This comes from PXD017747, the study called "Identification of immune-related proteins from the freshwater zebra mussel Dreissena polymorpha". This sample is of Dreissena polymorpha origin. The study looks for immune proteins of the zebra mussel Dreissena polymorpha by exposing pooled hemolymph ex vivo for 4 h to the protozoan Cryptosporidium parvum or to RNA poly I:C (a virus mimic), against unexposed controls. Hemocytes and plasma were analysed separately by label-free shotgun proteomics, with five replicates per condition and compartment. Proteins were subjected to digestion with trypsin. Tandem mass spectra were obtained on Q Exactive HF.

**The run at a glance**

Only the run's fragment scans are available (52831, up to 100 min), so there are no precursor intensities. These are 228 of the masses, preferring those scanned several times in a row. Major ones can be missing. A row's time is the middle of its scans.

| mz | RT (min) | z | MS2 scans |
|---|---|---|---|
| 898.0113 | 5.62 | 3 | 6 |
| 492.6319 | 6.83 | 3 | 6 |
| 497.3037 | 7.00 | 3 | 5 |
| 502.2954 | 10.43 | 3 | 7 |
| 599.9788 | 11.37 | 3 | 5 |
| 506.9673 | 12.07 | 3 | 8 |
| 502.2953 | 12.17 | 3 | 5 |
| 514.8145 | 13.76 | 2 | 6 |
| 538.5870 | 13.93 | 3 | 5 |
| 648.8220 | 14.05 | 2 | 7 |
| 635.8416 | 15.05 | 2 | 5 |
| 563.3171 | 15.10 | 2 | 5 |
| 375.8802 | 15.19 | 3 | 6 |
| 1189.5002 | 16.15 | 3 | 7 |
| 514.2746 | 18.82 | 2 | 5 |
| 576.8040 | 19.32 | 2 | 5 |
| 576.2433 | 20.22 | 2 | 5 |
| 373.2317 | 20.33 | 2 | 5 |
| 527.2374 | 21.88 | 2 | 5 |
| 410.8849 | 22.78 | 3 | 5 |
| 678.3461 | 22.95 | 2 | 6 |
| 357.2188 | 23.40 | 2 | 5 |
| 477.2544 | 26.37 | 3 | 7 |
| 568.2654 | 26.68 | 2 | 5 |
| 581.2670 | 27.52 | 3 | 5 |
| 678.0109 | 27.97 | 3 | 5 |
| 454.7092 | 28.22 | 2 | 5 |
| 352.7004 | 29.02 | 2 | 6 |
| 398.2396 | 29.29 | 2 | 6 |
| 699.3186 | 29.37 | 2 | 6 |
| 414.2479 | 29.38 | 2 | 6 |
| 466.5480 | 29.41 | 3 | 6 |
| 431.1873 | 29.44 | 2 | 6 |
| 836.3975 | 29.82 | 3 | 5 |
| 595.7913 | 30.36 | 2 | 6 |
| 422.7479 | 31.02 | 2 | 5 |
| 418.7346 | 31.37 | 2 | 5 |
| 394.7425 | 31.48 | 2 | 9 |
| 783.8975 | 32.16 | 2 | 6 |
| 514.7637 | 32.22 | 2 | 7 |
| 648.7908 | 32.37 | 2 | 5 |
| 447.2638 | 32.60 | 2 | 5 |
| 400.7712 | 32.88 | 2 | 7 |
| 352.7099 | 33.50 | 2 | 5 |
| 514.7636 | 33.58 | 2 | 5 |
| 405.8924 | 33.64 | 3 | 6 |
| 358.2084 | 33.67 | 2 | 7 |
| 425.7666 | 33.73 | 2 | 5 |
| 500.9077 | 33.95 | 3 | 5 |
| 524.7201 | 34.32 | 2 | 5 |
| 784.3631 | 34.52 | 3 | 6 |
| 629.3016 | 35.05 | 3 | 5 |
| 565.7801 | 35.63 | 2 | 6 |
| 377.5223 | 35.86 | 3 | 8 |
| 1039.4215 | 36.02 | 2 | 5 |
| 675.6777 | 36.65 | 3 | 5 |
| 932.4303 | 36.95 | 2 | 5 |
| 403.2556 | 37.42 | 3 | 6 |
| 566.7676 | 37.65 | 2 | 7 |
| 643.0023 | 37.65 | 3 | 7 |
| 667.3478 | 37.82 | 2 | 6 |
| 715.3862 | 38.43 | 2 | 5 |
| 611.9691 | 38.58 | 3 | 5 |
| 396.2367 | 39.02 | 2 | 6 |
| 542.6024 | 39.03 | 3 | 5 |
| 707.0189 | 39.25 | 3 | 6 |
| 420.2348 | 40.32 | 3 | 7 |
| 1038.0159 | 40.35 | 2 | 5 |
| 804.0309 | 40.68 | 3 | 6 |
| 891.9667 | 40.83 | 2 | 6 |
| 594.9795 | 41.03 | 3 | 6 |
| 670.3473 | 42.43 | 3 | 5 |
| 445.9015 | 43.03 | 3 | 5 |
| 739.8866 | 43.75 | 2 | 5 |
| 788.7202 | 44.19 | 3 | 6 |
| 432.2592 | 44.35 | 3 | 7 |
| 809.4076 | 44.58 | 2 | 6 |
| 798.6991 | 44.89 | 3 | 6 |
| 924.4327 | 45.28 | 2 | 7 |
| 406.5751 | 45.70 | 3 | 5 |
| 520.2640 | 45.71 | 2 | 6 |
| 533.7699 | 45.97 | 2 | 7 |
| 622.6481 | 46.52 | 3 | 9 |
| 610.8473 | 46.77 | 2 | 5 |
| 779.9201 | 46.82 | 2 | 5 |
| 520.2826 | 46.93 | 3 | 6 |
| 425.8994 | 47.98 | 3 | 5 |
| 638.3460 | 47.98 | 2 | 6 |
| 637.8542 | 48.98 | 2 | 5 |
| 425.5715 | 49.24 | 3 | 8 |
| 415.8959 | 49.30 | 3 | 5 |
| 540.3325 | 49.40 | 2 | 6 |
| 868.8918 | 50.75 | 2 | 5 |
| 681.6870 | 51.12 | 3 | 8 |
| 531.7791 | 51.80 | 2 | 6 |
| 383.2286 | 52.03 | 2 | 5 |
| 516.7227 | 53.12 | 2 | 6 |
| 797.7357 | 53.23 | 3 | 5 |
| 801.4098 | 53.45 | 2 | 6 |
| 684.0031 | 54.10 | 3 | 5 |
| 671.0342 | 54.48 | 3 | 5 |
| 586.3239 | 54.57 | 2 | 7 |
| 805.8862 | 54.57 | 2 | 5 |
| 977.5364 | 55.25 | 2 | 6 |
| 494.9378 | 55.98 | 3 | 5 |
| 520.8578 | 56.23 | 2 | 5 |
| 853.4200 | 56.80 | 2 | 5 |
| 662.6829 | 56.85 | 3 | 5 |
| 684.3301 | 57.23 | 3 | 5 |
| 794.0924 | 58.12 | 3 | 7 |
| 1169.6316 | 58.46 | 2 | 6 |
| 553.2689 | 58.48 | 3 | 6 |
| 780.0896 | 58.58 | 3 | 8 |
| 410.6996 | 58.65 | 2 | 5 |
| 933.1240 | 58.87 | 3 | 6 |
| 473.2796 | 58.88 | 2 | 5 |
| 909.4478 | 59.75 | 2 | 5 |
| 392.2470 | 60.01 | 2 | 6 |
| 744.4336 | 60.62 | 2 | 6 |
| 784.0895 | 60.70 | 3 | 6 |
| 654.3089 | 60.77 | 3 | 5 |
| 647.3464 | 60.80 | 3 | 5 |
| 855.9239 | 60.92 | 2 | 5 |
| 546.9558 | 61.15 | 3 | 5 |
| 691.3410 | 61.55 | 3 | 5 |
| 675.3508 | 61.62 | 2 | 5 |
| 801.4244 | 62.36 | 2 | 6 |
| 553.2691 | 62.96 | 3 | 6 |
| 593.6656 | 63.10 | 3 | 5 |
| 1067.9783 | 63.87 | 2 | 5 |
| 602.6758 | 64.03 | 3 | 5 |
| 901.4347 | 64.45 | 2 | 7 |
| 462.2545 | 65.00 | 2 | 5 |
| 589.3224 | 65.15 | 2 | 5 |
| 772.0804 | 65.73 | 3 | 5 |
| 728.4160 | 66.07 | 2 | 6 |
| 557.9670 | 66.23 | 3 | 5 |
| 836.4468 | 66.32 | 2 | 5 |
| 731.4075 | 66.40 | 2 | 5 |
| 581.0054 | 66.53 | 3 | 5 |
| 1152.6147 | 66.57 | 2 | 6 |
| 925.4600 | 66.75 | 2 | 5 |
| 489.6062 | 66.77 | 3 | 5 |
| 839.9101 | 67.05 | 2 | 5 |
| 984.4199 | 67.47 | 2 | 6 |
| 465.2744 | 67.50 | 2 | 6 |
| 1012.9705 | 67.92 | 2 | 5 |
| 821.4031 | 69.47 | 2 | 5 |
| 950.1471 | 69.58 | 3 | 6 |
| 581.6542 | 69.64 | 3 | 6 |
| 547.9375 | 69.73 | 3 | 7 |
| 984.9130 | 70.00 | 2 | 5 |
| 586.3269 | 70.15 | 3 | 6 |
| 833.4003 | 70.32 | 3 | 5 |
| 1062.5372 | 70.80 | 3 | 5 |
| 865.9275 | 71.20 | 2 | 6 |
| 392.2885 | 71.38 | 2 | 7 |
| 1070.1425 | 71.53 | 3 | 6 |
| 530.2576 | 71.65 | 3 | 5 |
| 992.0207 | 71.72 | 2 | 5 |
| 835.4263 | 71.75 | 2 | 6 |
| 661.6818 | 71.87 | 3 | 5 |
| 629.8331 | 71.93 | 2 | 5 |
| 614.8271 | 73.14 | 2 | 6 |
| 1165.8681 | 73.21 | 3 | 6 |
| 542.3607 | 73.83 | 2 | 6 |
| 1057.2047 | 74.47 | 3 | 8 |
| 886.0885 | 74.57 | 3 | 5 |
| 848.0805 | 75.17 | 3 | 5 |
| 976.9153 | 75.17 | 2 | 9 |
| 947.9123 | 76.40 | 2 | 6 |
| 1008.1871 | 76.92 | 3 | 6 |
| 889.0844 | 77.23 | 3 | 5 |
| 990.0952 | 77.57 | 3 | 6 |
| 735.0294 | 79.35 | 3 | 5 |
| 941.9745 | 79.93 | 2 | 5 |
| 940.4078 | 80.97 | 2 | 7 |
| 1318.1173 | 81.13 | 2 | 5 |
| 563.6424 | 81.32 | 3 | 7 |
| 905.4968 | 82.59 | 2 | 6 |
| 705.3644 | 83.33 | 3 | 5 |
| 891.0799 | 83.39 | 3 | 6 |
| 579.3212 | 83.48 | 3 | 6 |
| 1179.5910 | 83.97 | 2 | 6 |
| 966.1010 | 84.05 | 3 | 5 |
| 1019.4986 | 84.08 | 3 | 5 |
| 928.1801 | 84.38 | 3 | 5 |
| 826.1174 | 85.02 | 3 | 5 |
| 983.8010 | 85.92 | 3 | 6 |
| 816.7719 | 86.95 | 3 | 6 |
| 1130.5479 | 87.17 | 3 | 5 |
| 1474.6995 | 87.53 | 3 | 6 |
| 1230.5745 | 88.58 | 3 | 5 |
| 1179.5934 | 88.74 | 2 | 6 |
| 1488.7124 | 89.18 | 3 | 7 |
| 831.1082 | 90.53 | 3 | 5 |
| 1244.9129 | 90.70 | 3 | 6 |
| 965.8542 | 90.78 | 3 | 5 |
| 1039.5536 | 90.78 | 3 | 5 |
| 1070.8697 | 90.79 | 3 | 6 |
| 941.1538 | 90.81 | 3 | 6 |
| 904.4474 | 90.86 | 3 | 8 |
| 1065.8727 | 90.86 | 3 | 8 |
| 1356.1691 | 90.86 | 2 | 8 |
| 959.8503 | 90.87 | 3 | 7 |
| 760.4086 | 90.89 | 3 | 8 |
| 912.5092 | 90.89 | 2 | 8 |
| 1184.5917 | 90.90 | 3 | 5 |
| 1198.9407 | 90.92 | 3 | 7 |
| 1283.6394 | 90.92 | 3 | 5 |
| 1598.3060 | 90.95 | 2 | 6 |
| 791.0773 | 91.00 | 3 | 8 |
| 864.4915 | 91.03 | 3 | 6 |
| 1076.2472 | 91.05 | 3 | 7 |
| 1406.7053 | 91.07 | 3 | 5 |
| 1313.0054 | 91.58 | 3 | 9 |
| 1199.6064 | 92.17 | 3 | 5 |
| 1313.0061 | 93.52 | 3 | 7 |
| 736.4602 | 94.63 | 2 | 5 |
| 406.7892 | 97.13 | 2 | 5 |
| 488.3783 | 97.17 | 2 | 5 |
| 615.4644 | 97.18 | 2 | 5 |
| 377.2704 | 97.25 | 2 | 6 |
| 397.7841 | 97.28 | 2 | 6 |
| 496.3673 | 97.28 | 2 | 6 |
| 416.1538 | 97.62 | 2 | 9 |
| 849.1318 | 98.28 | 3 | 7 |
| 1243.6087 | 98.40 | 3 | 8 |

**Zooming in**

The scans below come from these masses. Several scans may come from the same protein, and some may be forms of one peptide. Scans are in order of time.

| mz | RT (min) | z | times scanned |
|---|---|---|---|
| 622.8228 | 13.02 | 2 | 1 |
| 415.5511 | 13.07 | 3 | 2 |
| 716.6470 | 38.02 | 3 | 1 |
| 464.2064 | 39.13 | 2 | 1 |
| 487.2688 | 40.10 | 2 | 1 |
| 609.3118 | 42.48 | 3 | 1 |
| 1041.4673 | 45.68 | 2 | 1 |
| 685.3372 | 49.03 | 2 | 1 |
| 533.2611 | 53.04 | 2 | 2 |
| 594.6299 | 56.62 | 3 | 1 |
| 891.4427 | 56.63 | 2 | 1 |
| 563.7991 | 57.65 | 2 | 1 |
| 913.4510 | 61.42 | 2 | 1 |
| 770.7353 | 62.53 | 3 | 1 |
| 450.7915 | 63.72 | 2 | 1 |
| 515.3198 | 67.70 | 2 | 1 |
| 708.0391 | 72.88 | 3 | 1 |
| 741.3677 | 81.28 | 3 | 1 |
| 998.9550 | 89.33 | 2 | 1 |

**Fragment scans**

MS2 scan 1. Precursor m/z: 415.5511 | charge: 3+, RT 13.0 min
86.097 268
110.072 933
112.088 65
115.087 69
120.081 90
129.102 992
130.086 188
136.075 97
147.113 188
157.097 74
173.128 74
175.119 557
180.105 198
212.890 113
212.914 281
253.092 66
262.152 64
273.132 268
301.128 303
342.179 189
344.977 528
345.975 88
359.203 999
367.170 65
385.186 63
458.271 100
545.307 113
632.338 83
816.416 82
Annotated peaks: 175.119 y1 +R, 262.152 y2 +S, 359.203 y3 +P, 180.105 y3++, 458.271 y4 +V, 545.307 y5 +S, 632.338 y6 +S, 816.416 y8 +PS, 301.128 b2 +HY, 342.179 y3-NH3, 385.186 b7-H2O++, 273.132 a2, 110.072 immonium H, 112.088 immonium R-NH3, 136.075 immonium Y
Leading candidate: HYKPSSSVPSR [99%]
From: Methyltransferase type 11 domain-containing protein (DPMN_101365, A0A9D4R9N1)

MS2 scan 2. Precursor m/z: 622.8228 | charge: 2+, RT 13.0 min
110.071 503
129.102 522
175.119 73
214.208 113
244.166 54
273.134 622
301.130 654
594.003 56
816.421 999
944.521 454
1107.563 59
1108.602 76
Same neutral mass as scan 1, at another charge and at about the same time. Recurring here: that scan's b2, y1 and y8.
Annotated peaks: 175.119 y1 +R, 816.421 y8, 944.521 y9 +K, 301.130 b2 +HY, 273.134 a2, 110.071 immonium H
Leading candidate: HYKPSSSVPSR [90%]
From: Methyltransferase type 11 domain-containing protein (DPMN_101365, A0A9D4R9N1)

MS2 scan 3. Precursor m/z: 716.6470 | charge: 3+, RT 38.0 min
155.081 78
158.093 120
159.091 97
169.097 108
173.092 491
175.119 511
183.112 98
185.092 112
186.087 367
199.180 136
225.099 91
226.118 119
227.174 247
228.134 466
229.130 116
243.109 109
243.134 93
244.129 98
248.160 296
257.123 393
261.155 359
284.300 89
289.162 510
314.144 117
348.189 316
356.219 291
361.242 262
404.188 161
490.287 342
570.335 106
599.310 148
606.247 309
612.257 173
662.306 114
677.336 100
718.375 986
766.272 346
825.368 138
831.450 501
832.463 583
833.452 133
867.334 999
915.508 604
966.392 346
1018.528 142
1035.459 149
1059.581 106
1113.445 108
Annotated peaks: 175.119 y1 +R, 289.162 y2 +N, 404.188 y3 +D, 606.247 y5 +SD, 766.272 y6 +C(cam), 867.334 y7 +T, 966.392 y8 +V, 1113.445 y9 +F, 612.257 b5, 1035.459 b10, 158.093 y1-NH3, 226.118 int. GPA, 348.189 int. FVT
Leading candidate: C(cam)INHSPTGPAFVTC(cam)SDDNR [99%]
From: Cleavage stimulation factor 50 kDa subunit (DPMN_159222, A0A9D4ENV2)
Further peaks fit a co-eluting peptide: TAAQNIIPSSTGAAK (2+), giving 173.092 b2, 244.129 b3, 599.310 b6, 718.375 y8, 831.450 y9

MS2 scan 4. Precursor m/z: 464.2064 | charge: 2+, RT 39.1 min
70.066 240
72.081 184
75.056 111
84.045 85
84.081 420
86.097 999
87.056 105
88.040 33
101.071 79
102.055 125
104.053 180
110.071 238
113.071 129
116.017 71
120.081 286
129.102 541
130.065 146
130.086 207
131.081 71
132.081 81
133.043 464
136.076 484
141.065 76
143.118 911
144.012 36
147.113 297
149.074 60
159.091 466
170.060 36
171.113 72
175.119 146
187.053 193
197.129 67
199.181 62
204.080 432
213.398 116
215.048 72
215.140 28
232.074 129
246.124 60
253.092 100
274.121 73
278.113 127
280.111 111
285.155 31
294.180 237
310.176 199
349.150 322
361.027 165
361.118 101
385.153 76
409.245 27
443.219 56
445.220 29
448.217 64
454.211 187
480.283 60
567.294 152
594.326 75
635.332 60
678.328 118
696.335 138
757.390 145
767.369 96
Annotated peaks: 147.113 y1 +K, 294.180 y2 +F, 454.211 y3 +C(cam), 567.294 y4 +L, 696.335 y5 +E, 767.369 y6 +A, 232.074 b2 +C(cam)A, 361.118 b3 +E, 129.102 y1-H2O, 130.086 y1-NH3, 678.328 y5-H2O, 133.043 a1, 204.080 a2, 84.045 immonium E-H2O, 84.081 immonium K-NH3, 86.097 immonium L/I, 102.055 immonium E, 120.081 immonium F
Leading candidate: C(cam)AELC(cam)FK [99%]
From: Methyltransferase type 11 domain-containing protein (DPMN_101365, A0A9D4R9N1)

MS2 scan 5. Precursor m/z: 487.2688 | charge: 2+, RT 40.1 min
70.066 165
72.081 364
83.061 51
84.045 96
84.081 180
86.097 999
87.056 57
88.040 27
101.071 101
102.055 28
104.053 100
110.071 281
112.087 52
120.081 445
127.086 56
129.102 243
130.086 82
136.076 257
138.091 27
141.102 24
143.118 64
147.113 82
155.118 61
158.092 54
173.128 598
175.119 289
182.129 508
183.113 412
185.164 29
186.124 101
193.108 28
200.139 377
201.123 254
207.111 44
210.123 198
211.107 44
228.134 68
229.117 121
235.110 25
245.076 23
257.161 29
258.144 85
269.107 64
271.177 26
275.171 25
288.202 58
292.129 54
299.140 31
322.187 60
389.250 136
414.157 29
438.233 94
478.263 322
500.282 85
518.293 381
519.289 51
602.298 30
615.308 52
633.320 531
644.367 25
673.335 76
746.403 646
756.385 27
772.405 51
Annotated peaks: 175.119 y1 +R, 288.202 y2 +L, 389.250 y3 +T, 518.293 y4 +E, 633.320 y5 +D, 746.403 y6 +L, 228.134 b2 +QV, 158.092 y1-NH3, 271.177 y2-NH3, 500.282 y4-H2O, 615.308 y5-H2O, 210.123 b2-H2O, 211.107 b2-NH3, 438.233 b4-H2O, 101.071 a1, 200.139 a2, 478.263 parent-H2O++, 201.123 int. LD-CO, 229.117 int. LD, 245.076 int. DE, 72.081 immonium V, 84.045 immonium E-H2O, 86.097 immonium L/I, 88.040 immonium D, 102.055 immonium E, 112.087 immonium R-NH3
Leading candidate: QVLDETLR [99%]
From: Cytochrome P450 20A1 (DPMN_065810, A0A9D3YXV1)

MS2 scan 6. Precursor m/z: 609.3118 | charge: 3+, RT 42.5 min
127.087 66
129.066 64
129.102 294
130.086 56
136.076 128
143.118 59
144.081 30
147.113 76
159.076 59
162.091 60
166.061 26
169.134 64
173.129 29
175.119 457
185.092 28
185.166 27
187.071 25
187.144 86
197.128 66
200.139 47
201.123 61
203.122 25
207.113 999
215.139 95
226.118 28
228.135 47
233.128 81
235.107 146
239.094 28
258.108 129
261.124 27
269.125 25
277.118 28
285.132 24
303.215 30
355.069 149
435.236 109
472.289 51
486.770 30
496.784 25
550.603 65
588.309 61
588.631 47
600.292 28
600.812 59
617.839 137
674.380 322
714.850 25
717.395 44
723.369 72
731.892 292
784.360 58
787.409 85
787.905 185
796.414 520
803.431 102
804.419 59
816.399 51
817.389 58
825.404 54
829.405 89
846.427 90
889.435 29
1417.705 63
Annotated peaks: 175.119 y1 +R, 303.215 y2 +K, 496.784 y7++, 617.839 y9++ +NQ, 674.380 y10++ +I, 731.892 y11++ +D, 796.414 y12++ +E, 235.107 b2 +SF, 200.139 y3-NH3++, 787.409 y12-H2O++, 787.905 y12-NH3++, 207.113 a2, 228.135 int. IN, 258.108 int. EQ, 277.118 int. FE, 136.076 immonium Y
Leading candidate: SFEDINQYREQIKR [99%]
From: small monomeric GTPase (DPMN_009850, A0A9D4N0Y5)

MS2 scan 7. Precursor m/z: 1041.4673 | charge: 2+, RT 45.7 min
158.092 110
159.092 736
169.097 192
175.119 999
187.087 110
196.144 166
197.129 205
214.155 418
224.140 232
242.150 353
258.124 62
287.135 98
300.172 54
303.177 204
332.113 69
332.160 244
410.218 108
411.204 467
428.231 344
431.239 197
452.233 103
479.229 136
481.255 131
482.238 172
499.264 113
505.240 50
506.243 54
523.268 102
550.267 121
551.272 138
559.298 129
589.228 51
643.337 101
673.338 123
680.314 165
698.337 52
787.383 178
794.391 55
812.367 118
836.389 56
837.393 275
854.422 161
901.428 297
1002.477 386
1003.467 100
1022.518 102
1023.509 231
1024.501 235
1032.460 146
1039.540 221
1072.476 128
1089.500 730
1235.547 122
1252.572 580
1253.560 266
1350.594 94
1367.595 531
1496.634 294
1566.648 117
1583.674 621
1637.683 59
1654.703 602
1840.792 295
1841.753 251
Annotated peaks: 175.119 y1 +R, 303.177 y3 +GA, 431.239 y4 +Q, 559.298 y5 +Q, 673.338 y6 +N, 787.383 y7 +N, 901.428 y8 +N, 1002.477 y9 +T, 1089.500 y10 +S, 1252.572 y11 +Y, 1367.595 y12 +D, 1496.634 y13 +E, 1583.674 y14 +S, 1654.703 y15 +A, 1840.792 y16 +W, 242.150 b2 +QL, 428.231 b3 +W, 499.264 b4 +A, 158.092 y1-NH3, 1072.476 y10-NH3, 1235.547 y11-NH3, 1566.648 y14-NH3, 1637.683 y15-NH3, 224.140 b2-H2O, 410.218 b3-H2O, 411.204 b3-NH3, 481.255 b4-H2O, 482.238 b4-NH3, 812.367 b7-H2O, 214.155 a2, 1032.460 parent-H2O++, 258.124 int. WA, 300.172 int. LW, 159.092 immonium W
Leading candidate: QLWASEDYSTNNNQQGAR [99%]
From: galactosylceramidase (DPMN_165280, A0A9D4IUG5)

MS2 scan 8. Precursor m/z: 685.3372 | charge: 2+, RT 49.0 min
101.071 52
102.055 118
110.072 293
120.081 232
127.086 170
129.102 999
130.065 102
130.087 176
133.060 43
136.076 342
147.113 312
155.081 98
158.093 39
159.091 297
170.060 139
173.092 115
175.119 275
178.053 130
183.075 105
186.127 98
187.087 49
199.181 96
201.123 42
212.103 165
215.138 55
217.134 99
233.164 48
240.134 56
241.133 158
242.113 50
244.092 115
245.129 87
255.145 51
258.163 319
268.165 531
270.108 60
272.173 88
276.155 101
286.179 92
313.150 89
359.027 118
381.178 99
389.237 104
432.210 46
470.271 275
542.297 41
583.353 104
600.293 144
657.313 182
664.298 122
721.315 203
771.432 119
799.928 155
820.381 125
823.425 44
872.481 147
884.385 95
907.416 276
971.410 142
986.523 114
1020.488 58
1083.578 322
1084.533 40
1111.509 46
Annotated peaks: 147.113 y1 +K, 381.178 y3 +SM(ox), 664.298 y6 +PAD, 721.315 y7 +G, 884.385 y8 +Y, 971.410 y9 +S, 173.092 b2 +AT, 286.179 b3 +L, 129.102 y1-H2O, 130.087 y1-NH3, 432.210 y4-CH4SO, 820.381 y8-CH4SO, 907.416 y9-CH4SO, 155.081 b2-H2O, 268.165 b3-H2O, 136.076 immonium Y
Leading candidate: ATLLSYGPADSM(ox)K [99%]
From: galactosylceramidase (DPMN_165280, A0A9D4IUG5)

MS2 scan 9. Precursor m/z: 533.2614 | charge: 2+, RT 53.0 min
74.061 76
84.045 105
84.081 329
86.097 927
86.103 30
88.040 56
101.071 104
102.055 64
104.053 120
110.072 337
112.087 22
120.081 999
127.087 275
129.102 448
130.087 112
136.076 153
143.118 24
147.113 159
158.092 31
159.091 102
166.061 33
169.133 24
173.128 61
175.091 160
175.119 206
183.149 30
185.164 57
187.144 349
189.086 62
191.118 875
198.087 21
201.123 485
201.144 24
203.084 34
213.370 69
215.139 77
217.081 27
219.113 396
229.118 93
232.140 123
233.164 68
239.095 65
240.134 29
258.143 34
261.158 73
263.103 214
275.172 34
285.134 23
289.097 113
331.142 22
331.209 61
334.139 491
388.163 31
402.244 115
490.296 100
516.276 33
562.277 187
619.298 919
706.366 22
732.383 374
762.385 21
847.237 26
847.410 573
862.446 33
Annotated peaks: 175.119 y1 +R, 232.140 y2 +G, 331.209 y3 +V, 402.244 y4 +A, 562.277 y5 +C(cam), 619.298 y6 +G, 732.383 y7 +I, 847.410 y8 +D, 219.113 b2 +AF, 334.139 b3 +D, 158.092 y1-NH3, 191.118 a2, 201.123 int. DI-CO, 229.118 int. DI, 263.103 int. FD, 289.097 int. GC(cam)A, 331.142 int. IGC(cam), 388.163 int. GC(cam)AV, 86.097 immonium L/I, 88.040 immonium D, 112.087 immonium R-NH3, 120.081 immonium F
Leading candidate: AFDIGC(cam)AVGR [99%]
From: Methyltransferase type 11 domain-containing protein (DPMN_101365, A0A9D4R9N1)

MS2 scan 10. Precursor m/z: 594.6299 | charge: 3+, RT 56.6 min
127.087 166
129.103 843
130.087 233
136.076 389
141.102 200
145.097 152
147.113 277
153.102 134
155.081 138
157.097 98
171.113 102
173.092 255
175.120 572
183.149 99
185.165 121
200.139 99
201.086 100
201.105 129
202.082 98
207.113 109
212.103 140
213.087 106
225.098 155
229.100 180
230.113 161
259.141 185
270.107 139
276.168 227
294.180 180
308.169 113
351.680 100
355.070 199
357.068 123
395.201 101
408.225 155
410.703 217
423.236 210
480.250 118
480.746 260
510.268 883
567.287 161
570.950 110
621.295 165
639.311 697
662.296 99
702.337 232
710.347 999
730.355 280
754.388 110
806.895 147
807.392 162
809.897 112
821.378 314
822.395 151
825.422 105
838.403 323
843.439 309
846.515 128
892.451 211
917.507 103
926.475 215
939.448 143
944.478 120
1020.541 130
Annotated peaks: 175.120 y1 +R, 276.168 y2 +T, 423.236 y3 +F, 510.268 y4 +S, 639.311 y5 +E, 710.347 y6 +A, 838.403 y7 +Q, 939.448 y8 +T, 570.950 y15+++, 173.092 b2 +AT, 230.113 b3 +G, 480.250 b5 +IH, 567.287 b6 +S, 730.355 b7 +Y, 843.439 b8 +L, 944.478 b9 +T, 259.141 y2-NH3, 621.295 y5-H2O, 821.378 y7-NH3, 410.703 y7-H2O++, 155.081 b2-H2O, 212.103 b3-H2O, 825.422 b8-H2O, 926.475 b9-H2O, 145.097 a2, 171.113 int. GI, 201.086 int. AE, 225.098 int. HS, 395.201 int. GIHS, 136.076 immonium Y
Leading candidate: ATGIHSYLTQAESFTR [99%]
From: Endoglucanase (DPMN_065642, A0A9D3YWV0)

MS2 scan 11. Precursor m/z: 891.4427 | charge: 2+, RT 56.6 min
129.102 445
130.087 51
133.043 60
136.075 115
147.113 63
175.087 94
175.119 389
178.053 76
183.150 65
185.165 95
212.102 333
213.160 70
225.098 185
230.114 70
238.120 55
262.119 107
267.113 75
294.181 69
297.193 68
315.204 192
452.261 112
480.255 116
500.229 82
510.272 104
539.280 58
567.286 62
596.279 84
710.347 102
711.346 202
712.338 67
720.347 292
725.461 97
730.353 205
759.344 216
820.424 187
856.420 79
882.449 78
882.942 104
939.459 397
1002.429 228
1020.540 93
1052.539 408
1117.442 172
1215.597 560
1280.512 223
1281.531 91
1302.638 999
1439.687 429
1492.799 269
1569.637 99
Same neutral mass as scan 10, at another charge and at about the same time. Shared peaks include scan 10's b3, b5, b6, b7, y1, y4, y6 and y8.
Annotated peaks: 175.119 y1 +R, 510.272 y4 +SFT, 710.347 y6 +AE, 939.459 y8 +TQ, 1052.539 y9 +L, 1215.597 y10 +Y, 1302.638 y11 +S, 1439.687 y12 +H, 720.347 y12++, 230.114 b3 +ATG, 480.255 b5 +IH, 567.286 b6 +S, 730.353 b7 +Y, 711.346 y12-H2O++, 212.102 b3-H2O, 712.338 b7-H2O, 452.261 a5, 882.449 parent-H2O++, 882.942 parent-NH3++, 225.098 int. HS, 136.075 immonium Y
Leading candidate: ATGIHSYLTQAESFTR [99%]
From: Endoglucanase (DPMN_065642, A0A9D3YWV0)

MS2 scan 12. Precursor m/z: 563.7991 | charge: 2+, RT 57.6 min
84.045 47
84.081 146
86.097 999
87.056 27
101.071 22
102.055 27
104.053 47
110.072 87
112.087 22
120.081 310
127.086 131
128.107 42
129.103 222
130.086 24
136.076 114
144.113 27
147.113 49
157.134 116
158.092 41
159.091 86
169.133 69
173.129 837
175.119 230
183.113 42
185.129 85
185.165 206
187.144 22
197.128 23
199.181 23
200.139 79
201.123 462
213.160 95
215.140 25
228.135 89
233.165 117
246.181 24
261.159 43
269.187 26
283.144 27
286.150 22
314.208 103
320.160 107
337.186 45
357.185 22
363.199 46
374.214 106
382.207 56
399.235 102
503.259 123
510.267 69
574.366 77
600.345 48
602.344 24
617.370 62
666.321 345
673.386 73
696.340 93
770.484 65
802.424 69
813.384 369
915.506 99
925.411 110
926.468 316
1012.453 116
Annotated peaks: 175.119 y1 +R, 374.214 y3 +AQ, 503.259 y4 +E, 666.321 y5 +Y, 813.384 y6 +F, 926.468 y7 +L, 201.123 b2 +SI, 314.208 b3 +L, 158.092 y1-NH3, 286.150 y2-NH3, 357.185 y3-NH3, 183.113 b2-H2O, 173.129 a2, 233.165 int. LF-CO, 261.159 int. LF, 84.045 immonium E-H2O, 86.097 immonium L/I, 101.071 immonium Q, 102.055 immonium E, 112.087 immonium R-NH3, 120.081 immonium F, 136.076 immonium Y
Leading candidate: SILFYEAQR [99%]
From: Endoglucanase (DPMN_065642, A0A9D3YWV0)
Further peaks fit a co-eluting peptide: LSGGDWFTSR (2+), giving 363.199 y3, 510.267 y4, 925.411 y8, 1012.453 y9

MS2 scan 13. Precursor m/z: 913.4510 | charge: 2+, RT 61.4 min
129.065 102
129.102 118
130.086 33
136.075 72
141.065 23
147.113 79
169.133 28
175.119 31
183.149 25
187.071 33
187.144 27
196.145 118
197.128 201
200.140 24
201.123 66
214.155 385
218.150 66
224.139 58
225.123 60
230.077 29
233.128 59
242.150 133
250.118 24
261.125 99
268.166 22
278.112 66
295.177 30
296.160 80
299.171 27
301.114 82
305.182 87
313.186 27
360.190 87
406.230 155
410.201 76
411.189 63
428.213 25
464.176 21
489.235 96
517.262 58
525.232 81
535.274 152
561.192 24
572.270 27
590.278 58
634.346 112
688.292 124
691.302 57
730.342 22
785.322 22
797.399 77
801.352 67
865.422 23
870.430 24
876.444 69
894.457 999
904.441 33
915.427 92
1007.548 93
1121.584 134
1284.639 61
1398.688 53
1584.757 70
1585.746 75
Annotated peaks: 147.113 y1 +K, 218.150 y2 +A, 305.182 y3 +S, 406.230 y4 +T, 535.274 y5 +E, 634.346 y6 +V, 797.399 y7 +Y, 894.457 y8 +P, 1007.548 y9 +I, 1121.584 y10 +N, 1284.639 y11 +Y, 1398.688 y12 +N, 1584.757 y14 +AD, 242.150 b2 +QI, 313.186 b3 +A, 428.213 b4 +D, 129.102 y1-H2O, 130.086 y1-NH3, 200.140 y2-H2O, 201.123 y2-NH3, 517.262 y5-H2O, 876.444 y8-H2O, 224.139 b2-H2O, 225.123 b2-NH3, 295.177 b3-H2O, 296.160 b3-NH3, 410.201 b4-H2O, 411.189 b4-NH3, 525.232 b5-NH3, 688.292 b6-NH3, 801.352 b7-H2O, 915.427 b8-NH3, 214.155 a2, 904.441 parent-H2O++, 187.071 int. AD, 230.077 int. DN, 233.128 int. PY-CO, 250.118 int. NY-CO, 261.125 int. PY, 278.112 int. NY, 301.114 int. ADN, 360.190 int. PYV, 464.176 int. ADNY, 489.235 int. PYVE, 590.278 int. PYVET, 136.075 immonium Y
Leading candidate: QIADNYNIPYVETSAK [99%]
From: small monomeric GTPase (DPMN_009850, A0A9D4N0Y5)

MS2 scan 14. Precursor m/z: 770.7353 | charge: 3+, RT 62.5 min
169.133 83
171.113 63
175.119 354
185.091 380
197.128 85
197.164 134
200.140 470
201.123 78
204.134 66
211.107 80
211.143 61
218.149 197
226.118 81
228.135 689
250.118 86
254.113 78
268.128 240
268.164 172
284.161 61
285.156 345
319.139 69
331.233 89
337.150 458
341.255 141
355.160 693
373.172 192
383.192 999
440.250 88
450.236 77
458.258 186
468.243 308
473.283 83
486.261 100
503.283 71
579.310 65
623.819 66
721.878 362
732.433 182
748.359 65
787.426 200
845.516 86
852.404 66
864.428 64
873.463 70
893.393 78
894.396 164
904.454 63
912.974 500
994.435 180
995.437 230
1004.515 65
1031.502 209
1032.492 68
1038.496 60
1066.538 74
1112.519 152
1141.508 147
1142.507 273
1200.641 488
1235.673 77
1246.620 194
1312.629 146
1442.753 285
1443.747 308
Annotated peaks: 218.149 y2 +AK, 331.233 y3 +I, 503.283 y5 +GD, 787.426 y8 +GNL, 1031.502 y10 +ED, 1246.620 y12 +SK, 623.819 y12++, 1442.753 y14 +PV, 721.878 y14++, 864.428 y17++ +GLD, 912.974 y18++ +P, 185.091 b2 +SP, 373.172 b4 +ST, 486.261 b5 +I, 904.454 b18++, 200.140 y2-H2O, 201.123 y2-NH3, 254.113 b3-H2O, 355.160 b4-H2O, 468.243 b5-H2O, 1038.496 b21-NH3++, 458.258 a5, 268.164 int. IPG, 284.161 int. PVS, 285.156 int. GNL, 383.192 int. PGLD, 579.310 int. PGLDPV, 1443.747 y14 13C
Leading candidate: SPSTIPGLDPVSKEDGNLGDIAK [99%]
From: Cytochrome P450 20A1 (DPMN_065810, A0A9D3YXV1)

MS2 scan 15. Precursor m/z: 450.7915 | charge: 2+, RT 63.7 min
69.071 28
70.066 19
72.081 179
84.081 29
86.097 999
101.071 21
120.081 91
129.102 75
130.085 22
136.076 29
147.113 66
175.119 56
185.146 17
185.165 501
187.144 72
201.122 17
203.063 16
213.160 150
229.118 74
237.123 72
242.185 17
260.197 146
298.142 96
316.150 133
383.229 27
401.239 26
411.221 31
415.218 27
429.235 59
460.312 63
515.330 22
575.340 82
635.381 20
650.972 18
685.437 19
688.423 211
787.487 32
Annotated peaks: 147.113 y1 +K, 260.197 y2 +L, 460.312 y4 +SI, 575.340 y5 +D, 688.423 y6 +I, 787.487 y7 +V, 213.160 b2 +IV, 129.102 y1-H2O, 130.085 y1-NH3, 242.185 y2-H2O, 185.165 a2, 201.122 int. SI, 229.118 int. ID, 298.142 int. IDS-H2O, 316.150 int. IDS, 415.218 int. VIDS, 429.235 int. IDSI, 72.081 immonium V, 84.081 immonium K-NH3, 86.097 immonium L/I
Leading candidate: IVIDSILK [98%]
From: Cytochrome P450 20A1 (DPMN_065810, A0A9D3YXV1)

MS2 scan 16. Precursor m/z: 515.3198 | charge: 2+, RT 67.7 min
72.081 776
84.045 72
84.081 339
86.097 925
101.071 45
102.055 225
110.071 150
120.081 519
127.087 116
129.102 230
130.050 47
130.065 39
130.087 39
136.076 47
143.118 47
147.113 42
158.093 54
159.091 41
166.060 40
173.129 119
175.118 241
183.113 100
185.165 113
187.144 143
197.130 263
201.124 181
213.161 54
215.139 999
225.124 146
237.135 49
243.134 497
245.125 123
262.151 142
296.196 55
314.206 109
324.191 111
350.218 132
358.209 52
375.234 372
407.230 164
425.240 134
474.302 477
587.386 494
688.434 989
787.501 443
Annotated peaks: 175.118 y1 +R, 262.151 y2 +S, 375.234 y3 +L, 474.302 y4 +V, 587.386 y5 +L, 688.434 y6 +T, 787.501 y7 +V, 243.134 b2 +EL, 158.093 y1-NH3, 245.125 y2-NH3, 358.209 y3-NH3, 225.124 b2-H2O, 324.191 b3-H2O, 425.240 b4-H2O, 102.055 a1, 215.139 a2, 314.206 a3, 173.129 int. VT-CO, 183.113 int. VT-H2O, 185.165 int. LV-CO, 201.124 int. VT, 213.161 int. LV, 72.081 immonium V, 84.045 immonium E-H2O, 86.097 immonium L/I
Leading candidate: ELVTLVLSR [99%]
From: AP complex subunit sigma (DPMN_137160, A0A9D4G7B2)

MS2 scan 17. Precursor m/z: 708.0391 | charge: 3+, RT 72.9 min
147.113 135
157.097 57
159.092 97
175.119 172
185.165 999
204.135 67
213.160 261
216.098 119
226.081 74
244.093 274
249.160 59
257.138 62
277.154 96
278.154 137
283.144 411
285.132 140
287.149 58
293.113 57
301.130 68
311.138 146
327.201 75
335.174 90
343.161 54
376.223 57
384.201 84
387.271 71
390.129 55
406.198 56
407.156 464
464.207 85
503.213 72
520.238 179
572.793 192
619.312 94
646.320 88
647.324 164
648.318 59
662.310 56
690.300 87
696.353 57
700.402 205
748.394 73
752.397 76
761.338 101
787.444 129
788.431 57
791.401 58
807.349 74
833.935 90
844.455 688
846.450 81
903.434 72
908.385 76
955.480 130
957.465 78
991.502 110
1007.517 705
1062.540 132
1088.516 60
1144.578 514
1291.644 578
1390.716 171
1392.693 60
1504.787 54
Annotated peaks: 175.119 y1 +R, 387.271 y3 +VL, 700.402 y6 +PSE, 844.455 y8 +GS, 1007.517 y9 +Y, 1144.578 y10 +H, 572.793 y10++, 1291.644 y11 +F, 646.320 y11++, 1390.716 y12 +V, 752.397 y13++ +L, 833.935 y14++ +Y, 955.480 y16++ +NE, 213.160 b2 +LV, 327.201 b3 +N, 619.312 b5 +EY, 185.165 a2, 216.098 int. NE-CO, 226.081 int. NE-H2O, 244.093 int. NE, 249.160 int. YL-CO, 277.154 int. YL, 293.113 int. EY, 301.130 int. HY, 343.161 int. VNE, 376.223 int. YLV, 384.201 int. VFH, 406.198 int. EYL, 407.156 int. NEY, 520.238 int. NEYL
Leading candidate: LVNEYLVFHYGSPSEVLR [99%]
From: Methyltransferase type 11 domain-containing protein (DPMN_101365, A0A9D4R9N1)

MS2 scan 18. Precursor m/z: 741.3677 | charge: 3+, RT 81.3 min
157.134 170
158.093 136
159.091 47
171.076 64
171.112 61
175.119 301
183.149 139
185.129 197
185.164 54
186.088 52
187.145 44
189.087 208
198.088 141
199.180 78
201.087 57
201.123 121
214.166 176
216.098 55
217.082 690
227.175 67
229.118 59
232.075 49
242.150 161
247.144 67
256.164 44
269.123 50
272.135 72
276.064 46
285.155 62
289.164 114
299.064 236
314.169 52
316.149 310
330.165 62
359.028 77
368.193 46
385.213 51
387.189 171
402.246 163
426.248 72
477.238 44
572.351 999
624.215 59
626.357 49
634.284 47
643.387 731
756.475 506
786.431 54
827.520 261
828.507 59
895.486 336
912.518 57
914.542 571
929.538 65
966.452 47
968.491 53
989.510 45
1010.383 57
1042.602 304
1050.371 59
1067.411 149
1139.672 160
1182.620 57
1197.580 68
Annotated peaks: 175.119 y1 +R, 289.164 y2 +N, 402.246 y3 +I, 572.351 y5 +GL, 643.387 y6 +A, 756.475 y7 +L, 827.520 y8 +A, 914.542 y9 +S, 1042.602 y10 +Q, 217.082 b2 +SE, 316.149 b3 +V, 387.189 b4 +A, 1010.383 b9, 1067.411 b10 +G, 158.093 y1-NH3, 272.135 y2-NH3, 626.357 y6-NH3, 1050.371 b10-NH3, 189.087 a2, 157.134 int. AL-CO, 171.112 int. VA, 185.129 int. AL, 186.088 int. NA, 198.088 int. QS-H2O, 199.180 int. LI-CO, 201.123 int. EV-CO, 216.098 int. QS, 227.175 int. LI, 229.118 int. EV, 232.075 int. AC(cam), 242.150 int. LQ, 256.164 int. ALA, 276.064 int. C(cam)D
Leading candidate: SEVAC(cam)DYNAGLQSALAGLINR [99%]
From: Endoglucanase (DPMN_065642, A0A9D3YWV0)

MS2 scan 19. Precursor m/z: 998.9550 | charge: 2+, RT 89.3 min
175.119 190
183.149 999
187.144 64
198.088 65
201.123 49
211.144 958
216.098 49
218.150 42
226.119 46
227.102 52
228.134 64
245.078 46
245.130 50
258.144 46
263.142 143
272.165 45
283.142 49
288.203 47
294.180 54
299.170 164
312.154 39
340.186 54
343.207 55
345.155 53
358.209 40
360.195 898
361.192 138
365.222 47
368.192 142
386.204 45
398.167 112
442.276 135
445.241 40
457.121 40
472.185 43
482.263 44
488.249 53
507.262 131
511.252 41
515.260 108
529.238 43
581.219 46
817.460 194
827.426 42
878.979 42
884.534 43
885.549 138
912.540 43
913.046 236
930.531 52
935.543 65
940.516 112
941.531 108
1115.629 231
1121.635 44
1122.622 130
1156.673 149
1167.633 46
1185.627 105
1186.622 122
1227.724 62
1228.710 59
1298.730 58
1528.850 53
Annotated peaks: no ion series assigned
Leading candidate: unknown

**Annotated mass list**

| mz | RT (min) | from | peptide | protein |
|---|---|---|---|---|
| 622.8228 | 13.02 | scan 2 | HYKPSSSVPSR | Methyltransferase type 11 domain-containing protein (A0A9D4R9N1) |
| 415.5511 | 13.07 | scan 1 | HYKPSSSVPSR | Methyltransferase type 11 domain-containing protein (A0A9D4R9N1) |
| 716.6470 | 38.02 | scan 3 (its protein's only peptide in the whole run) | C(cam)INHSPTGPAFVTC(cam)SDDNR | Cleavage stimulation factor 50 kDa subunit (A0A9D4ENV2) (rests on one peptide) |
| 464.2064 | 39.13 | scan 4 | C(cam)AELC(cam)FK | Methyltransferase type 11 domain-containing protein (A0A9D4R9N1) |
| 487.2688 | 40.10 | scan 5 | QVLDETLR | Cytochrome P450 20A1 (A0A9D3YXV1) |
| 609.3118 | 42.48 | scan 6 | SFEDINQYREQIKR | small monomeric GTPase (A0A9D4N0Y5) |
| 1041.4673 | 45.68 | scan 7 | QLWASEDYSTNNNQQGAR | galactosylceramidase (A0A9D4IUG5) |
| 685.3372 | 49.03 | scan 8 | ATLLSYGPADSM(ox)K | galactosylceramidase (A0A9D4IUG5) |
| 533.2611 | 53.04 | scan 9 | AFDIGC(cam)AVGR | Methyltransferase type 11 domain-containing protein (A0A9D4R9N1) |
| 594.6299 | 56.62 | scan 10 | ATGIHSYLTQAESFTR | Endoglucanase (A0A9D3YWV0) |
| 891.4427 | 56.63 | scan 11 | ATGIHSYLTQAESFTR | Endoglucanase (A0A9D3YWV0) |
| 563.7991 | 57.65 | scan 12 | SILFYEAQR | Endoglucanase (A0A9D3YWV0) |
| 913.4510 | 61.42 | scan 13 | QIADNYNIPYVETSAK | small monomeric GTPase (A0A9D4N0Y5) |
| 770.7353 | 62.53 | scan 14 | SPSTIPGLDPVSKEDGNLGDIAK | Cytochrome P450 20A1 (A0A9D3YXV1) |
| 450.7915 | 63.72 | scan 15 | IVIDSILK | Cytochrome P450 20A1 (A0A9D3YXV1) |
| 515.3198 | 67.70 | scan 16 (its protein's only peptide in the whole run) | ELVTLVLSR | AP complex subunit sigma (A0A9D4G7B2) (rests on one peptide) |
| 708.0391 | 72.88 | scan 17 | LVNEYLVFHYGSPSEVLR | Methyltransferase type 11 domain-containing protein (A0A9D4R9N1) |
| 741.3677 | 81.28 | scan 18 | SEVAC(cam)DYNAGLQSALAGLINR | Endoglucanase (A0A9D3YWV0) |
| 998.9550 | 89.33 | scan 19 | unassigned | - |

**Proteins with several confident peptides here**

- Scans 1, 2, 4, 9 and 17: 4 peptides of Methyltransferase type 11 domain-containing protein (DPMN_101365, A0A9D4R9N1). These scans cover residues 49-66 and 81-108 of its 295 residues.
- Scans 5, 14 and 15: 3 peptides of Cytochrome P450 20A1 (DPMN_065810, A0A9D3YXV1). These scans cover residues 28-50, 232-239 and 328-335 of its 712 residues.
- Scans 6 and 13: 2 peptides of small monomeric GTPase (DPMN_009850, A0A9D4N0Y5). These scans cover residues 89-102 and 132-147 of its 184 residues.
- Scans 7 and 8: 2 peptides of galactosylceramidase (DPMN_165280, A0A9D4IUG5). These scans cover residues 249-266 and 601-613 of its 672 residues.
- Scans 10, 11, 12 and 18: 3 peptides of Endoglucanase (DPMN_065642, A0A9D3YWV0). These scans cover residues 231-239, 447-462 and 643-663 of its 668 residues.